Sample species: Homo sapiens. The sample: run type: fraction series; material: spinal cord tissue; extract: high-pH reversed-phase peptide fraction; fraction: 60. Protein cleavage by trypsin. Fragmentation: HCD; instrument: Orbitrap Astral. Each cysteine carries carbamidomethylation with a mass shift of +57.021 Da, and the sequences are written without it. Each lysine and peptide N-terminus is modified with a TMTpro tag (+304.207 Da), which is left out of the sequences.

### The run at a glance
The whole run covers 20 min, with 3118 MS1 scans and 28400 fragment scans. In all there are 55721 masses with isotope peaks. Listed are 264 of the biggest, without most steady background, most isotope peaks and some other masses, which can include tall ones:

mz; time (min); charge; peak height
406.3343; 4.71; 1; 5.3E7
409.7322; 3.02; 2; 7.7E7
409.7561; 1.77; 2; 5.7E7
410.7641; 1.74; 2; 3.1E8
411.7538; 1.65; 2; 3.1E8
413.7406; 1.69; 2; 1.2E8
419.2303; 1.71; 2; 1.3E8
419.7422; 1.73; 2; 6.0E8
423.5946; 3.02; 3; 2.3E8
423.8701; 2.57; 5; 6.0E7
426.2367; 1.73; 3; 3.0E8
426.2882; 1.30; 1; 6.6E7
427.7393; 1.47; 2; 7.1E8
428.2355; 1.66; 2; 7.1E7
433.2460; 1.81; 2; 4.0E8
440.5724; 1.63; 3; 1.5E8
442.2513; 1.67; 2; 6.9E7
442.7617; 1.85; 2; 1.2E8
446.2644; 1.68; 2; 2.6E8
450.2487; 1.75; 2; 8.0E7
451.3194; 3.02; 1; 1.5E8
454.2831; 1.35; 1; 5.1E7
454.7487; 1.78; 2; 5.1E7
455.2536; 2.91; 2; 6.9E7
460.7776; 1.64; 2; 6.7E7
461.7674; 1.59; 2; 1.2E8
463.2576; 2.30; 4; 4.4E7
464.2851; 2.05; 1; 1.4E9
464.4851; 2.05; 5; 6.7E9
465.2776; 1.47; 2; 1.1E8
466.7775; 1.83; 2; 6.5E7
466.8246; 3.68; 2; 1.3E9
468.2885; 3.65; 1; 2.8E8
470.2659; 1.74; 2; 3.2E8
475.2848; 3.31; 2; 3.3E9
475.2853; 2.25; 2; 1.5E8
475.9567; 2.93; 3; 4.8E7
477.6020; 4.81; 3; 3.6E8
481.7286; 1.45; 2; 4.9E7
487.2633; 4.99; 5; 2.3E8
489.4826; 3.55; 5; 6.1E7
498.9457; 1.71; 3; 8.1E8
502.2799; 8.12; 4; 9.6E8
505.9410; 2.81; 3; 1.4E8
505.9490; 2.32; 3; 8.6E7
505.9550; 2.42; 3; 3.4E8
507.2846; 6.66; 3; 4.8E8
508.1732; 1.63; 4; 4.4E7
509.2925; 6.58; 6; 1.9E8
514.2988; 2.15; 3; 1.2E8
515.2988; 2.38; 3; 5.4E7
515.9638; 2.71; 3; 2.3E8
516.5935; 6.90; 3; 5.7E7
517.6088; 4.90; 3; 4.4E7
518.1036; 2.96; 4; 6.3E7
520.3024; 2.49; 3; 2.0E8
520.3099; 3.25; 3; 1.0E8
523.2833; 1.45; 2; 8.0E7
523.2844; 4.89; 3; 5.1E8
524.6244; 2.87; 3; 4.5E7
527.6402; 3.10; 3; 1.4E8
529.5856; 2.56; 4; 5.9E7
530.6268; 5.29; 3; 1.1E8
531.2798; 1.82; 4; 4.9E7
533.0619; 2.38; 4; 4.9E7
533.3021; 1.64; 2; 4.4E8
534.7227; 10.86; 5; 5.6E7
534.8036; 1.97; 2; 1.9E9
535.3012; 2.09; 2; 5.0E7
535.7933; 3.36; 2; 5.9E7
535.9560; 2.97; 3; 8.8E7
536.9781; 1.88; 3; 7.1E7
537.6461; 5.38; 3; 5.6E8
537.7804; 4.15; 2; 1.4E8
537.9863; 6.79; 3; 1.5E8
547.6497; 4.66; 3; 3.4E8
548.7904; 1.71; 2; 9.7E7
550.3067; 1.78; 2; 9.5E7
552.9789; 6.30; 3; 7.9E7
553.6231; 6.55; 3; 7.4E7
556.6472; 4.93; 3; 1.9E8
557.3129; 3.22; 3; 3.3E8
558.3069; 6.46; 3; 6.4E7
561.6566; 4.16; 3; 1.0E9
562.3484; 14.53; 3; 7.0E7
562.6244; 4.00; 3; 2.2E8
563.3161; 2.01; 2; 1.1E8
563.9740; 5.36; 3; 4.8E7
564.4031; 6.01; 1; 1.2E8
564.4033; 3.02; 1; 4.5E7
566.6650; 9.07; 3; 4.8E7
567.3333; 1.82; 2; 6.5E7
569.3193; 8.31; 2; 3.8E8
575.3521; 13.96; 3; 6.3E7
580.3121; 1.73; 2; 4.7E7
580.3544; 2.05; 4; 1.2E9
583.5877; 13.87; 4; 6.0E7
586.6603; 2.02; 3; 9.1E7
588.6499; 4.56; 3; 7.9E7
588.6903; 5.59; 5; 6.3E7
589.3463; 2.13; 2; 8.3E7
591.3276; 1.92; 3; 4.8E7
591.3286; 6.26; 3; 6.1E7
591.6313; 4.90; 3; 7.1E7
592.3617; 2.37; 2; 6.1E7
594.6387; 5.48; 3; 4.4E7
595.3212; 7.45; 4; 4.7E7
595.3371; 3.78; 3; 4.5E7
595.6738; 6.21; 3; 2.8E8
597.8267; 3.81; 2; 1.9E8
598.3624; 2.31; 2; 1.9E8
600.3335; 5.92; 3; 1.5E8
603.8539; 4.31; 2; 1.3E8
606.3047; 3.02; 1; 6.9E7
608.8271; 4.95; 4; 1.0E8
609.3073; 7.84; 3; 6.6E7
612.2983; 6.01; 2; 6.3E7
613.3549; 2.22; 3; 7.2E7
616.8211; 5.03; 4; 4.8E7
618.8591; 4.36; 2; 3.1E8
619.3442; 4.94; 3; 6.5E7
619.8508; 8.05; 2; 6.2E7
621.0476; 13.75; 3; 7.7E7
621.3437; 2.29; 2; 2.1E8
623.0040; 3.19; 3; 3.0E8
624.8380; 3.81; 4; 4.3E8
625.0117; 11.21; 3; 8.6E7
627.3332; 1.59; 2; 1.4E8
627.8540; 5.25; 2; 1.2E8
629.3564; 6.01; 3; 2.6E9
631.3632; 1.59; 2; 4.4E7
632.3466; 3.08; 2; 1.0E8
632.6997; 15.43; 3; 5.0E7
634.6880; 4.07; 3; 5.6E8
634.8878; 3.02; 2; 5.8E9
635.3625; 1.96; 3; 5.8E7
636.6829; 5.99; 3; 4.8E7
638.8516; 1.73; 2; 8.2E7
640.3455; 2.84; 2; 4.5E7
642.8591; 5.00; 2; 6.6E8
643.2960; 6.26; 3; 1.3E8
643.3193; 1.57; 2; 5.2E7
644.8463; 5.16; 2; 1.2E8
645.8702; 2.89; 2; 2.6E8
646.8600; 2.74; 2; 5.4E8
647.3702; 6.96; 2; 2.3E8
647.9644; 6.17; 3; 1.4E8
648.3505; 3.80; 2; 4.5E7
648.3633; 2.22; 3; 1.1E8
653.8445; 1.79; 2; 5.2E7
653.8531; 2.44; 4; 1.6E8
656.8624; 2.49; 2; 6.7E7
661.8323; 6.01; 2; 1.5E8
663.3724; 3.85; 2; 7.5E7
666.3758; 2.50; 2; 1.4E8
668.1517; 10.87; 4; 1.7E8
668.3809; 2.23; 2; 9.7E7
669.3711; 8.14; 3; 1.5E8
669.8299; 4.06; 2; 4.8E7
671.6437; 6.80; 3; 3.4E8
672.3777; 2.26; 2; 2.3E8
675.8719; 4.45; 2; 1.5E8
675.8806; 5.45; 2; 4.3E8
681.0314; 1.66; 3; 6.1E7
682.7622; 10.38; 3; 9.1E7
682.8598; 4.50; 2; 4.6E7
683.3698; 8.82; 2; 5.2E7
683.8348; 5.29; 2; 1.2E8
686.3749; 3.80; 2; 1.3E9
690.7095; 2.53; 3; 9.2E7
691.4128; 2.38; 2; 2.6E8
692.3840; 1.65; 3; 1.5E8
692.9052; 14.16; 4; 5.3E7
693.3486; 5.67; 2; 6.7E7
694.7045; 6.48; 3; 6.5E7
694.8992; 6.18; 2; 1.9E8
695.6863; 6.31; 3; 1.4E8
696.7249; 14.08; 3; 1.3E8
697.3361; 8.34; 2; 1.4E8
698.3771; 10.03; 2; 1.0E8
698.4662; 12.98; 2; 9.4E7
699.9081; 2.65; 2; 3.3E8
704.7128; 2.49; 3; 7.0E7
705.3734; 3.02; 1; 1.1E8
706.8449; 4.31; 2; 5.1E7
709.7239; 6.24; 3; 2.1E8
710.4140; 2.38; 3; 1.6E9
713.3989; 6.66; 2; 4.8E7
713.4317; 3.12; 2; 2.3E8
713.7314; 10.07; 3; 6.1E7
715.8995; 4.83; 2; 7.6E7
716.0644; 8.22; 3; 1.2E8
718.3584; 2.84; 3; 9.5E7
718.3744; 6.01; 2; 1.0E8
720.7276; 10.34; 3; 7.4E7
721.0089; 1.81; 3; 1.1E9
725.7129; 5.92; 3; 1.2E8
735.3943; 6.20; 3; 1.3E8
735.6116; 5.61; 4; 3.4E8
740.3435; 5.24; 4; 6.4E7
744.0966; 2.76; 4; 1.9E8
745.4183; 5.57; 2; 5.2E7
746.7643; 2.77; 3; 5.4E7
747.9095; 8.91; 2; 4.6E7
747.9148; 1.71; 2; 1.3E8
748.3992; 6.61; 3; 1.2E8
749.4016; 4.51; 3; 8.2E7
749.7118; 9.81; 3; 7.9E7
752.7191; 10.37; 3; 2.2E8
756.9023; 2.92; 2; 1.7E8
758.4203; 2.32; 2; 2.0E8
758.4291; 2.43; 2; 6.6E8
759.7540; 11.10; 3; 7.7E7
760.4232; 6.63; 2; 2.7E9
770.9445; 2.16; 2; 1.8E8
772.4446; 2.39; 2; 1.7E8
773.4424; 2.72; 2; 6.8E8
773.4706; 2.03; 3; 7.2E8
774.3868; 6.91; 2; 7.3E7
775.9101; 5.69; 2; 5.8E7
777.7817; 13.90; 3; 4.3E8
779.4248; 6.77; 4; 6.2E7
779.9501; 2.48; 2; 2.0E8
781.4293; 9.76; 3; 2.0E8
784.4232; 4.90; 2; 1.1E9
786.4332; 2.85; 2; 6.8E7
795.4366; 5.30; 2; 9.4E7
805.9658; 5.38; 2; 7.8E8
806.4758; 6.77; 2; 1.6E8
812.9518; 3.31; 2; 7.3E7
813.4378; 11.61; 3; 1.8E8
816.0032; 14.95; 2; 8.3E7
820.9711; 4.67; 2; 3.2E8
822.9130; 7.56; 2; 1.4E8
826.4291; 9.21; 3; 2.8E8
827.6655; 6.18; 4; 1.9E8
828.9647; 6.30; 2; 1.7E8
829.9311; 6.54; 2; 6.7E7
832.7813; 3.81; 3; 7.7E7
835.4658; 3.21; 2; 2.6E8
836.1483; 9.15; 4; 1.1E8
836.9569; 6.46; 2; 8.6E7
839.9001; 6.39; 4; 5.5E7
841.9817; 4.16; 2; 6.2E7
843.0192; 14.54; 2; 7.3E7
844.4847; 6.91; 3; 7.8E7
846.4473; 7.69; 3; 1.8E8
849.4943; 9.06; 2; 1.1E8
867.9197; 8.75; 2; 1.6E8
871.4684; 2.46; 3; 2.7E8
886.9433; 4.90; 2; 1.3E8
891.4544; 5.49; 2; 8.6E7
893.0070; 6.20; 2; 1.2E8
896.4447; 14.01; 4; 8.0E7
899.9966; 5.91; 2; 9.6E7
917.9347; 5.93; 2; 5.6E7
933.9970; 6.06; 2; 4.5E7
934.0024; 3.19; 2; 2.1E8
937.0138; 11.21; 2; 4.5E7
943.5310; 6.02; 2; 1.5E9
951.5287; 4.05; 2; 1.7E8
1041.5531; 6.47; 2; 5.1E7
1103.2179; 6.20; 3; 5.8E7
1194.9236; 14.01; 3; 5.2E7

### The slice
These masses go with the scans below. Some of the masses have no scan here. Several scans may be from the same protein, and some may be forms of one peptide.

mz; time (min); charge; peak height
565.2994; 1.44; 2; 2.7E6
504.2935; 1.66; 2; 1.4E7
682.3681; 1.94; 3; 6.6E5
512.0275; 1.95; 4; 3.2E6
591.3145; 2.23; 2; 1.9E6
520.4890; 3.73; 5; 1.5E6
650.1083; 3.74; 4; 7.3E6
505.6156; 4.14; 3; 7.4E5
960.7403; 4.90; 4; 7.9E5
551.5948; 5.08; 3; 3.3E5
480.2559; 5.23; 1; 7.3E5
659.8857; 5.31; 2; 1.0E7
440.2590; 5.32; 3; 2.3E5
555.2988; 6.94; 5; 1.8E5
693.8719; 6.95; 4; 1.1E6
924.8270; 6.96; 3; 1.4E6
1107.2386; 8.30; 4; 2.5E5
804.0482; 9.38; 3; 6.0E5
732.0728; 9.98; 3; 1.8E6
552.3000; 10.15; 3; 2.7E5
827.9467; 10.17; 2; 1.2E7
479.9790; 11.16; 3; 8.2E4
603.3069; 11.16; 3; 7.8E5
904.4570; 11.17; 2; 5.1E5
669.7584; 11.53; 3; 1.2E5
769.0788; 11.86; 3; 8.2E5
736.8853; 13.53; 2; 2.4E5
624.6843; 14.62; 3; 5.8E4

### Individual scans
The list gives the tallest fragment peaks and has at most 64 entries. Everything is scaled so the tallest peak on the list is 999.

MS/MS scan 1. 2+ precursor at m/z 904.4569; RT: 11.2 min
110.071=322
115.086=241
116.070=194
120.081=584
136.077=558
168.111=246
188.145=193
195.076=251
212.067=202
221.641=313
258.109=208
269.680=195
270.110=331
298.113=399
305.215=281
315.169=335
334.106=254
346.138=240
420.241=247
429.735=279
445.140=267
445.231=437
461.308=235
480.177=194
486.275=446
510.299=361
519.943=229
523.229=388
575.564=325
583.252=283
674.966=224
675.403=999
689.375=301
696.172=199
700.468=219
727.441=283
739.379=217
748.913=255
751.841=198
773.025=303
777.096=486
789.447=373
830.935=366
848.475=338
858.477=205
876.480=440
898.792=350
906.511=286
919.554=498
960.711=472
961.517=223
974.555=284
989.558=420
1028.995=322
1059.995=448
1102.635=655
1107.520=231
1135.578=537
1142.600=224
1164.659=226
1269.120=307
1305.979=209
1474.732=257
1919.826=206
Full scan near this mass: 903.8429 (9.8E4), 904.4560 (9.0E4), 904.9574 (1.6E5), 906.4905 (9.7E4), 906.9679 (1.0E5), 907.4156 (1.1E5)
Plausible peptides: {"DAAINSLLQM[Oxidation]GEEP": 0.99}
Peak labels:
ion	m/z
b4	675.403
b8	1102.635
b6	876.480
b7	989.558
b5	789.447
a6	848.475
intact tag	305.215
b1	420.241
b6-H2O	858.477
y1	116.070

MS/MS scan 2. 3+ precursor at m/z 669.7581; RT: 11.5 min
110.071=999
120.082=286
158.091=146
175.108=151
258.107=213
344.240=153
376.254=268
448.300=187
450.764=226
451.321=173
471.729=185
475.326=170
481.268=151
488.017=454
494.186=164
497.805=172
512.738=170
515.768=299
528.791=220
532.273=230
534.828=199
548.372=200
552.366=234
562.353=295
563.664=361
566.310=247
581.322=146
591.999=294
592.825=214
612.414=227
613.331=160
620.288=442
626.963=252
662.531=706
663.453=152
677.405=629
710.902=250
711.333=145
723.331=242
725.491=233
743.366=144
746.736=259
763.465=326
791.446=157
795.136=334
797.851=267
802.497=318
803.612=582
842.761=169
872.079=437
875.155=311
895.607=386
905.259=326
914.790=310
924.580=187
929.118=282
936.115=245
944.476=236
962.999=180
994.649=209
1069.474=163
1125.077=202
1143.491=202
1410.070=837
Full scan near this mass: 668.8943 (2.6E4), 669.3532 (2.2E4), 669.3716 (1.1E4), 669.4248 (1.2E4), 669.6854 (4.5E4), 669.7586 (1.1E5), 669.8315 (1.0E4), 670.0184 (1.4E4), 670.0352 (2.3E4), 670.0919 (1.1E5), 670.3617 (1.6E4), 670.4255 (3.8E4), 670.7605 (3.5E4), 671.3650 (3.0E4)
Plausible peptides: {"PPLLLGVLHPNTK": 0.90}
Peak labels:
ion	m/z
immonium H	110.071
b6	895.607
y4	763.465
y2	552.366
b4	725.491
b3	612.414
y5²⁺	450.764
b7	994.649
y1	451.321

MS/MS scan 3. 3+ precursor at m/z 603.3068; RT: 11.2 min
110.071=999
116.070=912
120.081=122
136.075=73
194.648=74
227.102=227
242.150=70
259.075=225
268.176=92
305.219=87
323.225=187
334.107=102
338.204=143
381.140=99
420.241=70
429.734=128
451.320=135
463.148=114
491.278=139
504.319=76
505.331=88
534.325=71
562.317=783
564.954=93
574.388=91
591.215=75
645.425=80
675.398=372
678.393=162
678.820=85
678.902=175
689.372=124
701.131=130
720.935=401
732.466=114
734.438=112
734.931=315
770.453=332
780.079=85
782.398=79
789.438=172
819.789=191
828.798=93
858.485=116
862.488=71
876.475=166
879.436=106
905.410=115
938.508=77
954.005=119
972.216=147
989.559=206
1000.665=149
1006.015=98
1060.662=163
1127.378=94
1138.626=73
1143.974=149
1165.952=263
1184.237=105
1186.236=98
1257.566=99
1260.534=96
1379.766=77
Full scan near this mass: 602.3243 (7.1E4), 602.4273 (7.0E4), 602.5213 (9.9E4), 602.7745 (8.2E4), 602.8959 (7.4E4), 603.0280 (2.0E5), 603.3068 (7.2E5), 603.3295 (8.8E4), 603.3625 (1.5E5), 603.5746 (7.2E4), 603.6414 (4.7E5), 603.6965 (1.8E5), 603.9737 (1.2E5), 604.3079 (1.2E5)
Same neutral mass as scan 1, at another charge and at about the same time. The peaks in common include scan 1's b1, b4, b5, b6, b7 and y1.
Plausible peptides: {"DAAINSLLQM[Oxidation]GEEP": 0.99}
Peak labels:
ion	m/z
y1	116.070
b3	562.317
b4	675.398
y2-H2O	227.102
b7	989.559
b5	789.438
b6	876.475
b2	491.278
internal M[Oxidation]GEE	463.148
internal M[Oxidation]GE	334.107
a3	534.325
b1	420.241

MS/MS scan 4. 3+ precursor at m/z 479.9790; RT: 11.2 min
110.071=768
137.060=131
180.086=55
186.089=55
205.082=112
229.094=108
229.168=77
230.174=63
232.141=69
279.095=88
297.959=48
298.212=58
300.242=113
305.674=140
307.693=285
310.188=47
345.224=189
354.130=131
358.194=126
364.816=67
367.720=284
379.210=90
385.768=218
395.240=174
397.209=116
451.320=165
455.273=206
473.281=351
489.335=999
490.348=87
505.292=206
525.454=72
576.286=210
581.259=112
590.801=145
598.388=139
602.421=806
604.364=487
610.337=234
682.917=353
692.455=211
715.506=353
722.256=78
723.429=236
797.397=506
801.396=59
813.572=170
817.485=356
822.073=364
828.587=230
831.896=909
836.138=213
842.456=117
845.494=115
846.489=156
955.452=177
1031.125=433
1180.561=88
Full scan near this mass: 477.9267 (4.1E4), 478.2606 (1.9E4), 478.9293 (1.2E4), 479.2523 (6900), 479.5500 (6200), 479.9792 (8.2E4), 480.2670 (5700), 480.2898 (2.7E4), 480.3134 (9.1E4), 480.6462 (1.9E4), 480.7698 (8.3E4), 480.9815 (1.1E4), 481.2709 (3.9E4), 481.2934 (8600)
Plausible peptides: {"LALILHQLGR": 0.99}
Peak labels:
ion	m/z
b2	489.335
b3	602.421
immonium H	110.071
b4	715.506
y4	473.281
y6	723.429
y5	610.337
b5	828.587
y4-H2O	455.273
y3	345.224
y5²⁺	305.674
internal LHQ	379.210
y2	232.141
internal ALI	298.212

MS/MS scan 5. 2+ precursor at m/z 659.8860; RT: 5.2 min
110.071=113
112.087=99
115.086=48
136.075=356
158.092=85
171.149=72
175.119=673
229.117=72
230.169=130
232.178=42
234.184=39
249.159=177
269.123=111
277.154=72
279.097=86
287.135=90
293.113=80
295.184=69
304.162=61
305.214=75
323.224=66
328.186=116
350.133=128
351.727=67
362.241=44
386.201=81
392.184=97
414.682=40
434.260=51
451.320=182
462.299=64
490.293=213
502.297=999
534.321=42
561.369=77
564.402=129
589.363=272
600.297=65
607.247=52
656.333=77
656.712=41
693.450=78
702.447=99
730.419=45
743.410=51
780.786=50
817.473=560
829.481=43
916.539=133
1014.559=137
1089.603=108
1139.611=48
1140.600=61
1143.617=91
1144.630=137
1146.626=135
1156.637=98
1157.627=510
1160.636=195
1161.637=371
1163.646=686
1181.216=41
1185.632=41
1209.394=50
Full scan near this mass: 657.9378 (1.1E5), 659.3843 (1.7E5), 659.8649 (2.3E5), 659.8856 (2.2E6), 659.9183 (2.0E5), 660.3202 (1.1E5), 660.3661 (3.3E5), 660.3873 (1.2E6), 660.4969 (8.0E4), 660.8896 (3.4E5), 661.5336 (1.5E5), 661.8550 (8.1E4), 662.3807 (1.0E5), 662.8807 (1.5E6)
Plausible peptides: {"GQVLDVVER": 0.99}
Peak labels:
ion	m/z
y4	502.297
y1	175.119
b5	817.473
b3	589.363
b2	490.293
b6	916.539
internal VLD	328.186
b4	702.447
immonium R-NH3	112.087
y2-NH3	287.135
y1-NH3	158.092
y3-NH3	386.201
a3	561.369
intact tag	305.214
y5-NH3	600.297
a2	462.299
y2	304.162
b1	362.241
y7	829.481

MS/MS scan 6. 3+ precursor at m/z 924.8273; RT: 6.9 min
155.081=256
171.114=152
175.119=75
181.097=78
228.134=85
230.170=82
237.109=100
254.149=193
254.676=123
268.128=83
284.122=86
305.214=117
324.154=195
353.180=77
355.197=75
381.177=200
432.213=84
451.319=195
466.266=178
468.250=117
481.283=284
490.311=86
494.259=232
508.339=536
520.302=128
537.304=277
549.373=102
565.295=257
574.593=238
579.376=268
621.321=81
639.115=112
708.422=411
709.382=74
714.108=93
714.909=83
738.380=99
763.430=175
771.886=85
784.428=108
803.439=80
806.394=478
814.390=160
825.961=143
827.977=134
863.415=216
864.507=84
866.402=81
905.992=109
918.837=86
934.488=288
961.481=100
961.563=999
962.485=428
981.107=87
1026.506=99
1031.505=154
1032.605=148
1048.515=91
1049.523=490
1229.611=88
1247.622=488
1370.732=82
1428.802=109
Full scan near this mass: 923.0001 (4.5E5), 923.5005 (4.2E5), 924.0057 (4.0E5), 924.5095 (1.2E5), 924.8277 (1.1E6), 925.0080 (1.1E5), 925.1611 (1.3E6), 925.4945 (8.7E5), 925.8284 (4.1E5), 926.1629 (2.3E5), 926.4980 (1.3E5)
Plausible peptides: {"SQGGGDGVSPTPPEGLAPGVEAGK": 0.99}
Peak labels:
ion	m/z
y7	961.563
y2	508.339
b9	1049.523
b11	1247.622
b6	806.394
b8	962.485
y4	708.422
a8	934.488
y7²⁺	481.283
y3	579.376
internal PPEGLA	565.295
internal PG	155.081
internal PPEGL	494.259
b7	863.415
internal PPEG	381.177
y1	451.319
internal PPE	324.154
internal PGV	254.149
y13²⁺	763.430
b9-H2O	1031.505
internal GL	171.114
y8	1032.605
b2	520.302
y2²⁺	254.676
intact tag	305.214
y16²⁺	905.992
y12	1428.802
b11-H2O	1229.611
prec-H2O³⁺	918.837
internal PEG	284.122
y6	864.507
y12²⁺	714.909

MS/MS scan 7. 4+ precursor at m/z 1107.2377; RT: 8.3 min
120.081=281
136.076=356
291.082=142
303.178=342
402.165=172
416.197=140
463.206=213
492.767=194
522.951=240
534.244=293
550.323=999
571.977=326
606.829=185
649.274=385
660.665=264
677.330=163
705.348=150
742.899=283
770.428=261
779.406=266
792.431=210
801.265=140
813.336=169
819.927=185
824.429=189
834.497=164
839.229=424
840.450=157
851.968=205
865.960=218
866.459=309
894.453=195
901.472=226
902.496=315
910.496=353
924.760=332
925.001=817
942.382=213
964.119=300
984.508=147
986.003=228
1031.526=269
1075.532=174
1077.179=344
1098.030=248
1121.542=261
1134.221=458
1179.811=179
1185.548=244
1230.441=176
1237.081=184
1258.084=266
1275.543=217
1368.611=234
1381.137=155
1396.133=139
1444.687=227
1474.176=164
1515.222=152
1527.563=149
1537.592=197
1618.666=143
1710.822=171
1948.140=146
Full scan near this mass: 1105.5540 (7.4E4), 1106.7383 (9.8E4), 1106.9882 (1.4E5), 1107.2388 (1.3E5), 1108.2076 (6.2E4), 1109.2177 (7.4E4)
Plausible peptides: {"CTTKPSEATFSCTCEEQYVGTFCEEYDACQR as its M+3 isotope": 0.90}
Peak labels:
ion	m/z
b4²⁺	550.323
y5	649.274
immonium Y	136.076
y2	303.178
b10²⁺	866.459
y4	534.244
immonium F	120.081
b13-H2O²⁺	1031.526
b19²⁺	1444.687
b11-NH3²⁺	901.472
y3	463.206
y9	1230.441
b21-NH3²⁺	1515.222

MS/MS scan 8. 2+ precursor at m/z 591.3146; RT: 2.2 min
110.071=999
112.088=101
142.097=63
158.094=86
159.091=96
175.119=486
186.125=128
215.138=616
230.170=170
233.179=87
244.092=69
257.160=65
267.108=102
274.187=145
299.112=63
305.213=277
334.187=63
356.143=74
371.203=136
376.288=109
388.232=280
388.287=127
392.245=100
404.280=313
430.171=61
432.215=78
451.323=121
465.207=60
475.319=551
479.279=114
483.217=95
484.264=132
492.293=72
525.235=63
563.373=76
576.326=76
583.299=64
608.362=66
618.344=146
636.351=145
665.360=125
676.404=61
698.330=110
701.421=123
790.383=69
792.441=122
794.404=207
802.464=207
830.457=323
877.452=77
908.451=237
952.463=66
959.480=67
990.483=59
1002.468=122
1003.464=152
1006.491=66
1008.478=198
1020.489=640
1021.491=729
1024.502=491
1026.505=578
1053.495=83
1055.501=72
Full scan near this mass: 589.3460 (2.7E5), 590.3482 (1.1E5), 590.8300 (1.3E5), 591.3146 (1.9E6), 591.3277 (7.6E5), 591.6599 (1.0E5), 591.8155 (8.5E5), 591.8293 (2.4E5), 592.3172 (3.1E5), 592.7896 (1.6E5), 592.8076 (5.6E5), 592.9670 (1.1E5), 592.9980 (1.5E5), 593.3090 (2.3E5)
Plausible peptides: {"SSWENVR": 0.99}
Peak labels:
ion	m/z
y1	175.119
y3	388.232
intact tag	305.213
b5	908.451
b4	794.404
y2	274.187
y3-NH3	371.203
b3	665.360
b2	479.279
immonium R-NH3	112.088
b1	392.245
immonium W	159.091
y1-NH3	158.094
y6	790.383
y2-NH3	257.160
b6-NH3	990.483

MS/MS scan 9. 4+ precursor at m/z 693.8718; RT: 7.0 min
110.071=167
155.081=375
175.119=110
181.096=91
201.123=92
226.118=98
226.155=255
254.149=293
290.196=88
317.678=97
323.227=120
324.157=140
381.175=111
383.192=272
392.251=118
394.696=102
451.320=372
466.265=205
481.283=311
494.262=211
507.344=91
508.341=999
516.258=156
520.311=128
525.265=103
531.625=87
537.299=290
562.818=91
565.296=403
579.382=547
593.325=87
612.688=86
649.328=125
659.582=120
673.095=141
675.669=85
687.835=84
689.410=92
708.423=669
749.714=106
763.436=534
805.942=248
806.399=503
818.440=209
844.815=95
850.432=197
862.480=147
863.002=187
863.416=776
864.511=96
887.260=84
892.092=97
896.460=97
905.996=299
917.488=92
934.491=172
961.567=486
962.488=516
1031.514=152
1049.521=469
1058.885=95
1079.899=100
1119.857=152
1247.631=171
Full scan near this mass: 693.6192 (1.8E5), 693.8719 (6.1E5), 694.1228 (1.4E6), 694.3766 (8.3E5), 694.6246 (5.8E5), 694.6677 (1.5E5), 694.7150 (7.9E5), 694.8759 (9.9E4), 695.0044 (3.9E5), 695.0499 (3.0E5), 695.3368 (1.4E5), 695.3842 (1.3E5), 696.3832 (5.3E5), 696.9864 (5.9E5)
Same neutral mass as scan 6, at another charge and at about the same time. The peaks in common include that scan's y2, y3, y4, y6, y7, y7²⁺, y13²⁺ and y16²⁺.
Plausible peptides: {"SQGGGDGVSPTPPEGLAPGVEAGK": 0.99}
Peak labels:
ion	m/z
y2	508.341
b7	863.416
y4	708.423
y3	579.382
y13²⁺	763.436
b8	962.488
b6	806.399
y7	961.567
b9	1049.521
internal PPEGLA	565.296
internal PG	155.081
y1	451.320
y7²⁺	481.283
y16²⁺	905.996
internal PGV	254.149
internal SPTP	383.192
internal PPEGL	494.262
a8	934.491
b11	1247.631
b9-H2O	1031.514
y15²⁺	862.480
internal PPE	324.157
b2	520.311
b1	392.251
internal PPEG	381.175
internal APG	226.118
y6	864.511
y3²⁺	290.196

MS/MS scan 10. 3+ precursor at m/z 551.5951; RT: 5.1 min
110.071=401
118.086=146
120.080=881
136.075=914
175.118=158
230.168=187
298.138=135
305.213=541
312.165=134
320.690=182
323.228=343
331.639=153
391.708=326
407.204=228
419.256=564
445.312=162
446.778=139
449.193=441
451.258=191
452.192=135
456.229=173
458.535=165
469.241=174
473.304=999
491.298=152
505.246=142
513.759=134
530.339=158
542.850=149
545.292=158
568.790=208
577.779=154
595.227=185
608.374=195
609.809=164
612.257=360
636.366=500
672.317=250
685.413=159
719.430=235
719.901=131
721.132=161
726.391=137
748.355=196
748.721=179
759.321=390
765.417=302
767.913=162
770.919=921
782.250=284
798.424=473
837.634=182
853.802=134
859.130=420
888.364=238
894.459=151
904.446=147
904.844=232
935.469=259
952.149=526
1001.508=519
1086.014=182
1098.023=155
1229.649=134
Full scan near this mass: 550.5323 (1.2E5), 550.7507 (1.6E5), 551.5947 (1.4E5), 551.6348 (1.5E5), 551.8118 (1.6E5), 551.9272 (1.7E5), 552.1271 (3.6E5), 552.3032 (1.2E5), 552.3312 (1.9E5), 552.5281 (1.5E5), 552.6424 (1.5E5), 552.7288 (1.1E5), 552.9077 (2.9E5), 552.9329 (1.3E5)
Plausible peptides: {"PAYEEFYNCR": 0.99}
Peak labels:
ion	m/z
b2	473.304
immonium Y	136.075
immonium F	120.080
intact tag	305.213
b3	636.366
y3	449.193
y5	759.321
y4	612.257
b4	765.417
y6	888.364
a3	608.374
y4-NH3	595.227
a2	445.312
y1	175.118
b5	894.459

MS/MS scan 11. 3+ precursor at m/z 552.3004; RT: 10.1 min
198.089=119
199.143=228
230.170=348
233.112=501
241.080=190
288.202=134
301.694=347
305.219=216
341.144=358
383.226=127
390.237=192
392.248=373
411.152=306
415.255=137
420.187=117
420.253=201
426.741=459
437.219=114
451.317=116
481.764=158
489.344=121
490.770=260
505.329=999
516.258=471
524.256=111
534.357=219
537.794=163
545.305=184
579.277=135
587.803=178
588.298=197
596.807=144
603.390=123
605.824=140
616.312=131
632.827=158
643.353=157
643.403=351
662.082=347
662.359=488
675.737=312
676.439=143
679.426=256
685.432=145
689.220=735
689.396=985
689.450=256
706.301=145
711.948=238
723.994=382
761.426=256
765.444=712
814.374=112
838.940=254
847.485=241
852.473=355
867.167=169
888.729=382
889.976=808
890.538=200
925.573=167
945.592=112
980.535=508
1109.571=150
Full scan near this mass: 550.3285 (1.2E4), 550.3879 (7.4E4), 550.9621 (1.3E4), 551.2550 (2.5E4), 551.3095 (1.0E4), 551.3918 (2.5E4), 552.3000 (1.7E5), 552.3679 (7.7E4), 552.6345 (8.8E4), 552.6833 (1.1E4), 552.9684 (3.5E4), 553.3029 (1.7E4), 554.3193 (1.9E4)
Plausible peptides: {"SIPYSQETLVVD": 0.99}
Peak labels:
ion	m/z
b2	505.329
b4	765.444
b6	980.535
y2	233.112
b1	392.248
b5	852.473
b7	1109.571
internal PYSQET	706.301

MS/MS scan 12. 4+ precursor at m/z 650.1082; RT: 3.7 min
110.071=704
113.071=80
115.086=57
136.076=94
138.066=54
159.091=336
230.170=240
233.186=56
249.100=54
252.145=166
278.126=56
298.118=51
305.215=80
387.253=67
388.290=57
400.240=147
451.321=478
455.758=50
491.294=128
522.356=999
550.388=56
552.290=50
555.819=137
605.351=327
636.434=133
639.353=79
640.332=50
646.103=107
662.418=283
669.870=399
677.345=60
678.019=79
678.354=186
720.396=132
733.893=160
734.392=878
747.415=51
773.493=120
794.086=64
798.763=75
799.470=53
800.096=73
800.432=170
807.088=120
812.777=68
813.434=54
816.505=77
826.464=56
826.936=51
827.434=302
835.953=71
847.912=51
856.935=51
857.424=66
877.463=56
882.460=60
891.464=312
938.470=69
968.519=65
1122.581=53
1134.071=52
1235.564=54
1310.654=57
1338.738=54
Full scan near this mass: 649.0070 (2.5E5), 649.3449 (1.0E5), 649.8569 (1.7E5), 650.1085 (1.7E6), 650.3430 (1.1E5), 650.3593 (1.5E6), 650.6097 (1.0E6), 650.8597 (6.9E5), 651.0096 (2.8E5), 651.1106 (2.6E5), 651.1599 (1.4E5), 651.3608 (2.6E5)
Plausible peptides: {"KEDEVEEWQ[Deamidated]HRAK": 0.75, "KEDEVEEWQHRAK as its M+1 isotope": 0.15}
Peak labels, taking the likeliest candidate:
ion	m/z
y2	522.356
b7²⁺	734.392
immonium H	110.071
y1	451.321
b6²⁺	669.870
immonium W	159.091
b5²⁺	605.351
b8²⁺	827.434
b4²⁺	555.819
b3²⁺	491.294
intact tag	305.215
y11-H2O²⁺	857.424
b6	1338.738

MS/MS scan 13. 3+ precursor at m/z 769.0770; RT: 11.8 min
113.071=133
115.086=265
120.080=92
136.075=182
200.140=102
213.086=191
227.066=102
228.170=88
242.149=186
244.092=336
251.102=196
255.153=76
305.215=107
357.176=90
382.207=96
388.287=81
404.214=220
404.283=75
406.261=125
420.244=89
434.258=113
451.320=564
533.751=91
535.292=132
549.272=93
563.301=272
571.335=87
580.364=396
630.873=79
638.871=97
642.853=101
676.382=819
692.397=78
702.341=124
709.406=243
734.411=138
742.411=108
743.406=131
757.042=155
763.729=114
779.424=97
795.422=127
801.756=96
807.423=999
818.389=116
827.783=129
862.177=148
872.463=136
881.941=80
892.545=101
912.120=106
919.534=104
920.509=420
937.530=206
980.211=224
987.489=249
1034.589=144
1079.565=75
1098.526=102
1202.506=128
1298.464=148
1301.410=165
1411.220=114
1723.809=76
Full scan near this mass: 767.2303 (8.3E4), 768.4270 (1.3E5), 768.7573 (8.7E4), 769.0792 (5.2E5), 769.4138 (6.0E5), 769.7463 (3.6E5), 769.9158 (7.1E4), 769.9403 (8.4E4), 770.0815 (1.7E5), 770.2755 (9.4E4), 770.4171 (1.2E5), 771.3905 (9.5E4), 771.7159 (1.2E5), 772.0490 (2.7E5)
Plausible peptides: {"EELMLRLQ[Deamidated]DYEEK": 0.80, "EELMLRLQDYEEK as its M+1 isotope": 0.10}
Peak labels, taking the likeliest candidate:
ion	m/z
b4	807.423
b3	676.382
y1	451.320
b5	920.509
y2	580.364
b2	563.301
y5	987.489
y3	709.406
immonium Y	136.075
y4	872.463
a1	406.261
b1	434.258
intact tag	305.215
y6-H2O	1098.526
a4	779.424

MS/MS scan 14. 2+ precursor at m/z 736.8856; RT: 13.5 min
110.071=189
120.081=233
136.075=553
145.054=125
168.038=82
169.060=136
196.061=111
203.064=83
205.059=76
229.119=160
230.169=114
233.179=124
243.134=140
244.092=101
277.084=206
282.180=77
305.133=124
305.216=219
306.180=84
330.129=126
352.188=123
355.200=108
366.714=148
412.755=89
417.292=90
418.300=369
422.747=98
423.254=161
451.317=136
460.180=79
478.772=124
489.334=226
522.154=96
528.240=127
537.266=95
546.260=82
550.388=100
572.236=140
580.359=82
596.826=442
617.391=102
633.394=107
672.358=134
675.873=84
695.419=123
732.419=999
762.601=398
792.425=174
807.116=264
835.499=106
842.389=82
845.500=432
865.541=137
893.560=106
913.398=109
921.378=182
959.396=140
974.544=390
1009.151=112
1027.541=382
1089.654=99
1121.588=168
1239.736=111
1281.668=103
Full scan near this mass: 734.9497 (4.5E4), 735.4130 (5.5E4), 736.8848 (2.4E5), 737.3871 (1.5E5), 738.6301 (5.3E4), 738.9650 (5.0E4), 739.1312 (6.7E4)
Plausible peptides: {"IAQDLEM[Oxidation]YGI": 0.99}
Peak labels:
ion	m/z
b4	732.419
immonium Y	136.075
b5	845.500
b6	974.544
b1	418.300
b2	489.334
intact tag	305.216
b7	1121.588
y3	352.188
b3	617.391

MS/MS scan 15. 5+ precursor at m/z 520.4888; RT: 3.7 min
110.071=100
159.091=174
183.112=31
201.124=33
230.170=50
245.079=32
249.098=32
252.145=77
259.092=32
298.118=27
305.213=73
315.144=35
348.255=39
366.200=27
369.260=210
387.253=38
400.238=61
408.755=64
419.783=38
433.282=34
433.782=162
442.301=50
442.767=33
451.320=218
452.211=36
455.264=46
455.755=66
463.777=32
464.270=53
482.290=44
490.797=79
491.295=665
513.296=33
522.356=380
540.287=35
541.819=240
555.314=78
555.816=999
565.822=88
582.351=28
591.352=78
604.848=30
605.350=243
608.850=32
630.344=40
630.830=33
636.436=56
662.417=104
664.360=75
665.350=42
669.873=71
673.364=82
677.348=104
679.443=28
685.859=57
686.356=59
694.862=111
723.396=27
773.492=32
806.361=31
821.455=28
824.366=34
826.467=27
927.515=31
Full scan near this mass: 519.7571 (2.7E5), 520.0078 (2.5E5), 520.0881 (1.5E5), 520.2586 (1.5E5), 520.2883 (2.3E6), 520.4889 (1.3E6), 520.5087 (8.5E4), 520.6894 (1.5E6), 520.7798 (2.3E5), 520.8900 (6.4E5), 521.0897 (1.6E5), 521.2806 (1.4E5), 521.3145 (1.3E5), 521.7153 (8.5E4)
Plausible peptides: {"KEDEVEEWQ[Deamidated]HRAK as its M+1 isotope": 0.90}
Peak labels:
ion	m/z
b4²⁺	555.816
b3²⁺	491.295
y2	522.356
b5²⁺	605.350
y1	451.320
b1²⁺	369.260
immonium W	159.091
b2²⁺	433.782
y8²⁺	694.862
immonium H	110.071
y6²⁺	565.822
intact tag	305.213
b6²⁺	669.873
y8-NH3²⁺	686.356
y8-H2O²⁺	685.859
y5-NH3²⁺	464.270
b3-H2O²⁺	482.290
y7²⁺	630.344
internal EE	259.092

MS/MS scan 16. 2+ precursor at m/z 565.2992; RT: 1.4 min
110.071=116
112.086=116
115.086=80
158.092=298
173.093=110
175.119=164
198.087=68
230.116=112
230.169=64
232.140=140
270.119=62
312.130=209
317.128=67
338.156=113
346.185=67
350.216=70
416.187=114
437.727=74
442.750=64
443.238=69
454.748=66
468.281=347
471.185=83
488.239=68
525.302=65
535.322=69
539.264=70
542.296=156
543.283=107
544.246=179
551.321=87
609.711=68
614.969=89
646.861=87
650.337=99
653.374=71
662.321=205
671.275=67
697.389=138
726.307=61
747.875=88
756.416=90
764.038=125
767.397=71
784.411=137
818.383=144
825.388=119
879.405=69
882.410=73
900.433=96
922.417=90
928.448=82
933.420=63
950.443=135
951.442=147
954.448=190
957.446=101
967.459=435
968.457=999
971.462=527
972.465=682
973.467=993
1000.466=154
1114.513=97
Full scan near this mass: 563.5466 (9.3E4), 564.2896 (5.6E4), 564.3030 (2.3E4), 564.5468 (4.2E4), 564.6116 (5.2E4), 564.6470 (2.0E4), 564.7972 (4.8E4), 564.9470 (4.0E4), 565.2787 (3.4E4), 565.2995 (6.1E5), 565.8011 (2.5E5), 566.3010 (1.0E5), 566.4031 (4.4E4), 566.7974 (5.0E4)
Plausible peptides: {"YTQSNGR": 0.99}
Peak labels:
ion	m/z
b1	468.281
y1-NH3	158.092
y6	662.321
y5-NH3	544.246
y1	175.119
y2	232.140
b3	697.389
b4	784.411
immonium R-NH3	112.086
y4-NH3	416.187
a4	756.416
b2-H2O	551.321
b4-NH3	767.397
y3	346.185

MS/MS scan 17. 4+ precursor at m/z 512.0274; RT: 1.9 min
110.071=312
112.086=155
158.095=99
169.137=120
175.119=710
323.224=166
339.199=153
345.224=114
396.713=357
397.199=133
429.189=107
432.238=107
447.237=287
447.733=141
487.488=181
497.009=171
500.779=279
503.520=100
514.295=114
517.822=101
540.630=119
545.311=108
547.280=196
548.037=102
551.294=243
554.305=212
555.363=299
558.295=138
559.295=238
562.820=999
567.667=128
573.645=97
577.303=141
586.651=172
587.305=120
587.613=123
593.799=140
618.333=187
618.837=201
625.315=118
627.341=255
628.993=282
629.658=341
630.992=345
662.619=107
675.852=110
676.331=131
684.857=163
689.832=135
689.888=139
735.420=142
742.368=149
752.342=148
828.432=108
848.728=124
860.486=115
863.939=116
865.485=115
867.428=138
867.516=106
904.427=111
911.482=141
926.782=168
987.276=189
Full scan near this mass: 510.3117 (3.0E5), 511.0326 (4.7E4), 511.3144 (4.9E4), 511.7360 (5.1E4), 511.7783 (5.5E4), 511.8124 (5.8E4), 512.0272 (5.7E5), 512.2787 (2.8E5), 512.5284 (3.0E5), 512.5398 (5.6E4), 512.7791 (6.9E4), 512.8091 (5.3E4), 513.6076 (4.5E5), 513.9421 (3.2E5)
Plausible peptides: {"TRDDEPVCGRPLGIR": 0.99}
Peak labels:
ion	m/z
y10²⁺	562.820
y1	175.119
b4²⁺	396.713
y5	555.363
y11²⁺	627.341
b7²⁺	559.295
y10-NH3²⁺	554.305
y11-H2O²⁺ 13C	618.837
y14³⁺	547.280
y11-H2O²⁺	618.333
y12²⁺	684.857
immonium R-NH3	112.086
b3²⁺	339.199
y13²⁺	742.368
y8-NH3	911.482
y9²⁺	514.295
y3	345.224
b5-NH3	904.427
y12-H2O²⁺	675.852
y1-NH3	158.095

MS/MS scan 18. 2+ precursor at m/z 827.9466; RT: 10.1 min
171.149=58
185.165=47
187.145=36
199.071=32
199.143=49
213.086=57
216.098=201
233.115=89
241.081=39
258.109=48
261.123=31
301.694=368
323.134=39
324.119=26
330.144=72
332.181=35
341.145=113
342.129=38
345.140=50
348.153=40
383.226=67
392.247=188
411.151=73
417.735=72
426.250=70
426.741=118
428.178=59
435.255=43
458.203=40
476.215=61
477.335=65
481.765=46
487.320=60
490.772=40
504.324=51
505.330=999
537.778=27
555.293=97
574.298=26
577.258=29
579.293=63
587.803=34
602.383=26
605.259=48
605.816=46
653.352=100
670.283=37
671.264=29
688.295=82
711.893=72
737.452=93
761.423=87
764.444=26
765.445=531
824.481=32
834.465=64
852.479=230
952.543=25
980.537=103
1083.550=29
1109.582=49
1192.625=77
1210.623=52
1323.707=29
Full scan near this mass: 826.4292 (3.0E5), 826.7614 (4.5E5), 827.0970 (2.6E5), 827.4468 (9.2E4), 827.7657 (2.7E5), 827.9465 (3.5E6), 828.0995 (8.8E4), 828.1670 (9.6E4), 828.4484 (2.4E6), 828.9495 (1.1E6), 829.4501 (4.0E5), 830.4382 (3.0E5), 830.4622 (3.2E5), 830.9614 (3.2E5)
The same neutral mass as scan 11, in a different charge state and at about the same time. Shared peaks include that scan's b1, b2, b4, b5, b6, b7 and y2.
Plausible peptides: {"SIPYSQETLVVD": 0.99}
Peak labels:
ion	m/z
b2	505.330
b4	765.445
b5	852.479
internal SQ	216.098
b1	392.247
b6	980.537
a4	737.452
y2	233.115
b8-H2O	1192.625
internal PYS-H2O	330.144
a2	477.335
b5-H2O	834.465
internal PYSQ	476.215
b2-H2O	487.320
internal VV-CO	171.149
b8	1210.623
internal SQE	345.140
b7	1109.582
internal VV	199.143
internal QE	258.109
internal PYSQE	605.259
internal PYS	348.153
y3	332.181
a5	824.481
internal PY	261.123
b9	1323.707
b3	602.383
a6	952.543

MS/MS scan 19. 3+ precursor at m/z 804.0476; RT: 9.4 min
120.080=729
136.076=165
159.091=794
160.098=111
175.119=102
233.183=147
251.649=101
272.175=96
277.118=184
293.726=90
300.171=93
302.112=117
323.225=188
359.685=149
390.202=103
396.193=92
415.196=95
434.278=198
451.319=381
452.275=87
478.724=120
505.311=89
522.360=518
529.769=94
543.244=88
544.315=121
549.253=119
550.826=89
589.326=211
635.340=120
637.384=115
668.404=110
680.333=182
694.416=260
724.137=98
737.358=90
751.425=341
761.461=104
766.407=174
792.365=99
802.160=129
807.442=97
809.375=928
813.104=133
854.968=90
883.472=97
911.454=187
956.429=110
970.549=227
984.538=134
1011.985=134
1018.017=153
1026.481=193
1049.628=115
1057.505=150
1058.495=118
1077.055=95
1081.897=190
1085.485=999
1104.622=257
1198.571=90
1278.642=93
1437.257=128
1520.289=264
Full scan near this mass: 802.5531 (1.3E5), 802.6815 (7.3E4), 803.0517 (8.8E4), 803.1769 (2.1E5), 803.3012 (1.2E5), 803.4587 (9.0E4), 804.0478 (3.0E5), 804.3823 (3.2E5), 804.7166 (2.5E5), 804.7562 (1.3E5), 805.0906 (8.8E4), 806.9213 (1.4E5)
Plausible peptides: {"GTGCEFELWDCGGDAK": 0.99}
Peak labels:
ion	m/z
b7	1085.485
b5	809.375
immonium W	159.091
immonium F	120.080
y2	522.360
y1	451.319
y5	751.425
y7	1026.481
y6	911.454
internal EF	277.118
b4	680.333
internal WD	302.112
y3	637.384
internal FEL	390.202
internal LW-CO	272.175
internal LWD	415.196
internal LW	300.171
b8	1198.571

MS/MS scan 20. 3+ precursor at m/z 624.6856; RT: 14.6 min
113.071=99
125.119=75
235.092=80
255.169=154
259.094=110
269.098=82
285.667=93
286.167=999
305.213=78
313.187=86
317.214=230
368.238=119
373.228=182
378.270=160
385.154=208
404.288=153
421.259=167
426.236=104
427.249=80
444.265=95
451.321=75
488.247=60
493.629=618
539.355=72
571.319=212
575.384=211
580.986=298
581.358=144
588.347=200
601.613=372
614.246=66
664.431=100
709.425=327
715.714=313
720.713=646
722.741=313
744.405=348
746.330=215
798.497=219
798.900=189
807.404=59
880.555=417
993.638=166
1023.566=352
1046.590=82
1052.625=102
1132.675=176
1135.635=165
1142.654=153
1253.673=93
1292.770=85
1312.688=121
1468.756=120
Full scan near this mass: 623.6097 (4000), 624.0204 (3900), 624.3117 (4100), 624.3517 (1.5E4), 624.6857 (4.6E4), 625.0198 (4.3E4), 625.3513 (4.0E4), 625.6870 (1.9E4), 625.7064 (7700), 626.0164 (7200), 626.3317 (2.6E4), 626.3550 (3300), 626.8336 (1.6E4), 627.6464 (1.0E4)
Plausible peptides: unknown

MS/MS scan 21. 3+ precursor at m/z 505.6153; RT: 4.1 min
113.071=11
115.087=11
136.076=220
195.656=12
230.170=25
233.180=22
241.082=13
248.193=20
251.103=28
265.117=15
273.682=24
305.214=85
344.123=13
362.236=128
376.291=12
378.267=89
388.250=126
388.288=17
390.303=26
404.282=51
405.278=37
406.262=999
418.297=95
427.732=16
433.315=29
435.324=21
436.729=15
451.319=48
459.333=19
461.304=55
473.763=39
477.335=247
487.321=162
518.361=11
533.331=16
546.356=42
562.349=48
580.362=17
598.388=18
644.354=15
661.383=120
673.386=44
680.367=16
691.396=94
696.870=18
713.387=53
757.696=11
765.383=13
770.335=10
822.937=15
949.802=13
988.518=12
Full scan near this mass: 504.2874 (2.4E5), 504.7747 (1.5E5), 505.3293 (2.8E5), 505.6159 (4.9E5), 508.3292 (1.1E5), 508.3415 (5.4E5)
Plausible peptides: {"LQDYE[Dehydrated]EK": 0.75, "LQDYEE[Dehydrated]K": 0.10}
Peak labels, taking the likeliest candidate:
ion	m/z
immonium Y	136.076
b3	661.383
b1	418.297
y3	691.396
intact tag	305.214
y1	451.319
y2-H2O	562.349
y3-H2O	673.386
b2	546.356
a1	390.303
y2	580.362
y4²⁺	427.732
b3-NH3	644.354
a2	518.361

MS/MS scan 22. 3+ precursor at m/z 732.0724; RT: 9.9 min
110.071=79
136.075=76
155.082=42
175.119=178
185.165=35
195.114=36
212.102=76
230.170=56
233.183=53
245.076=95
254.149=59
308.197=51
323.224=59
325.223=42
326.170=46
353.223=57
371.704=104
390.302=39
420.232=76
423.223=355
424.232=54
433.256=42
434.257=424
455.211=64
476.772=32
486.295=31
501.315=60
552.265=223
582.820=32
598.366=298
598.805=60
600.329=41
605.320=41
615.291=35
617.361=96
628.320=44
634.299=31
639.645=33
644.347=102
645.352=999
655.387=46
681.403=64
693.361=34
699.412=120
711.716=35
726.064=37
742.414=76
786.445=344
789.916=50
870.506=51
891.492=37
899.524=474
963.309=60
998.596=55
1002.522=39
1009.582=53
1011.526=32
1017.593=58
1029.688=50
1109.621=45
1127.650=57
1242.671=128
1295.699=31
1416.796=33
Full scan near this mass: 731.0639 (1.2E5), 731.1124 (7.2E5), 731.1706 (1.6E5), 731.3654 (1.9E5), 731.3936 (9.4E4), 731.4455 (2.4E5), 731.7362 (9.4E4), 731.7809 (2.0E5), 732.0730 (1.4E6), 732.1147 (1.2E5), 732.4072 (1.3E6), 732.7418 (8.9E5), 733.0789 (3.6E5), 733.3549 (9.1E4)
Plausible peptides: {"EPNPPIDEVISTPGVVAR": 0.99}
Peak labels:
ion	m/z
b3	645.352
y9	899.524
b1	434.257
internal PPID	423.223
y8	786.445
y6	598.366
internal PPIDE	552.265
y1	175.119
y12	1242.671
y7	699.412
a3	617.361
internal DE	245.076
internal PN	212.102
b4	742.414
internal PIDE	455.211
y7-H2O	681.403
y5	501.315
internal PGV	254.149
y11	1127.650
y10	998.596
internal PPI	308.197
internal PID	326.170
y11-H2O	1109.621
b3-NH3	628.320
internal PG	155.082
prec-H2O³⁺	726.064
internal PP	195.114

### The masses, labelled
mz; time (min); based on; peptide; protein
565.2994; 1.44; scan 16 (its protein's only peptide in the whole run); YTQSNGR; PSMA8 (or a close relative) (rests on one peptide)
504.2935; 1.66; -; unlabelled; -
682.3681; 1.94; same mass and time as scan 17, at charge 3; TRDDEPVCGRPLGIR; APMAP
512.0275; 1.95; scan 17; TRDDEPVCGRPLGIR; APMAP
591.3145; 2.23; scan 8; SSWENVR; MROH1
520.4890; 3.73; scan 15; KEDEVEEWQ[Deamidated]HRAK as its M+1 isotope; EZR
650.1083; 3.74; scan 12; KEDEVEEWQ[Deamidated]HRAK (uncertain); EZR
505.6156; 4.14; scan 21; LQDYE[Dehydrated]EK (site uncertain); EZR
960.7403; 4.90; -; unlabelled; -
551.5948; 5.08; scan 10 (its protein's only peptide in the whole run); PAYEEFYNCR; DNER (rests on one peptide)
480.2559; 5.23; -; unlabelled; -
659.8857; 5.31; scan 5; GQVLDVVER; LAMB2
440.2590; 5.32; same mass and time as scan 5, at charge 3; GQVLDVVER; LAMB2
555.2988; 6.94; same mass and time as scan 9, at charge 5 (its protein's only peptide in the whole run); SQGGGDGVSPTPPEGLAPGVEAGK; ABR (rests on one peptide)
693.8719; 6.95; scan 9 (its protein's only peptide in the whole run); SQGGGDGVSPTPPEGLAPGVEAGK; ABR (rests on one peptide)
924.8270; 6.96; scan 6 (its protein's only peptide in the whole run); SQGGGDGVSPTPPEGLAPGVEAGK; ABR (rests on one peptide)
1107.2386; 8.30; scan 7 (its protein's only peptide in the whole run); CTTKPSEATFSCTCEEQYVGTFCEEYDACQR as its M+3 isotope; DNER (rests on one peptide)
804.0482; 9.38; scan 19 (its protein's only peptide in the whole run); GTGCEFELWDCGGDAK; IFT22 (rests on one peptide)
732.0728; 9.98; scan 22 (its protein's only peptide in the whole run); EPNPPIDEVISTPGVVAR; KPNA1 (rests on one peptide)
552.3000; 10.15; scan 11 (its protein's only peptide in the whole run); SIPYSQETLVVD; APLNR (rests on one peptide)
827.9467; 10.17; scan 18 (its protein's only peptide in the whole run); SIPYSQETLVVD; APLNR (rests on one peptide)
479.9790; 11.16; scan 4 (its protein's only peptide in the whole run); LALILHQLGR; TTC7B (rests on one peptide)
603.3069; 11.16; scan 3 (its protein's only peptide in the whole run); DAAINSLLQM[Oxidation]GEEP; TOLLIP (rests on one peptide)
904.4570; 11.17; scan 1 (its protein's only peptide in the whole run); DAAINSLLQM[Oxidation]GEEP; TOLLIP (rests on one peptide)
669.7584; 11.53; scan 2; PPLLLGVLHPNTK; APMAP
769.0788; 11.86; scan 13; EELMLRLQ[Deamidated]DYEEK (uncertain); EZR
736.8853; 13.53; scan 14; IAQDLEM[Oxidation]YGI; EZR
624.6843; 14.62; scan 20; unlabelled; -

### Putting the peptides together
- Scans 2 and 17: 2 peptides of Adipocyte plasma membrane-associated protein (APMAP, Q9HDC9). These scans cover residues 75-87 and 142-156 of its 416 residues.
- Scans 7 and 10: 2 peptides of Delta and Notch-like epidermal growth factor-related receptor (DNER, Q8NFT8). These scans cover residues 325-355 and 675-684 of its 737 residues.
- Scans 12, 13, 14, 15 and 21: 4 peptides of Ezrin (EZR, P15311). These scans cover residues 194-203, 345-357 and 438-450 of its 586 residues.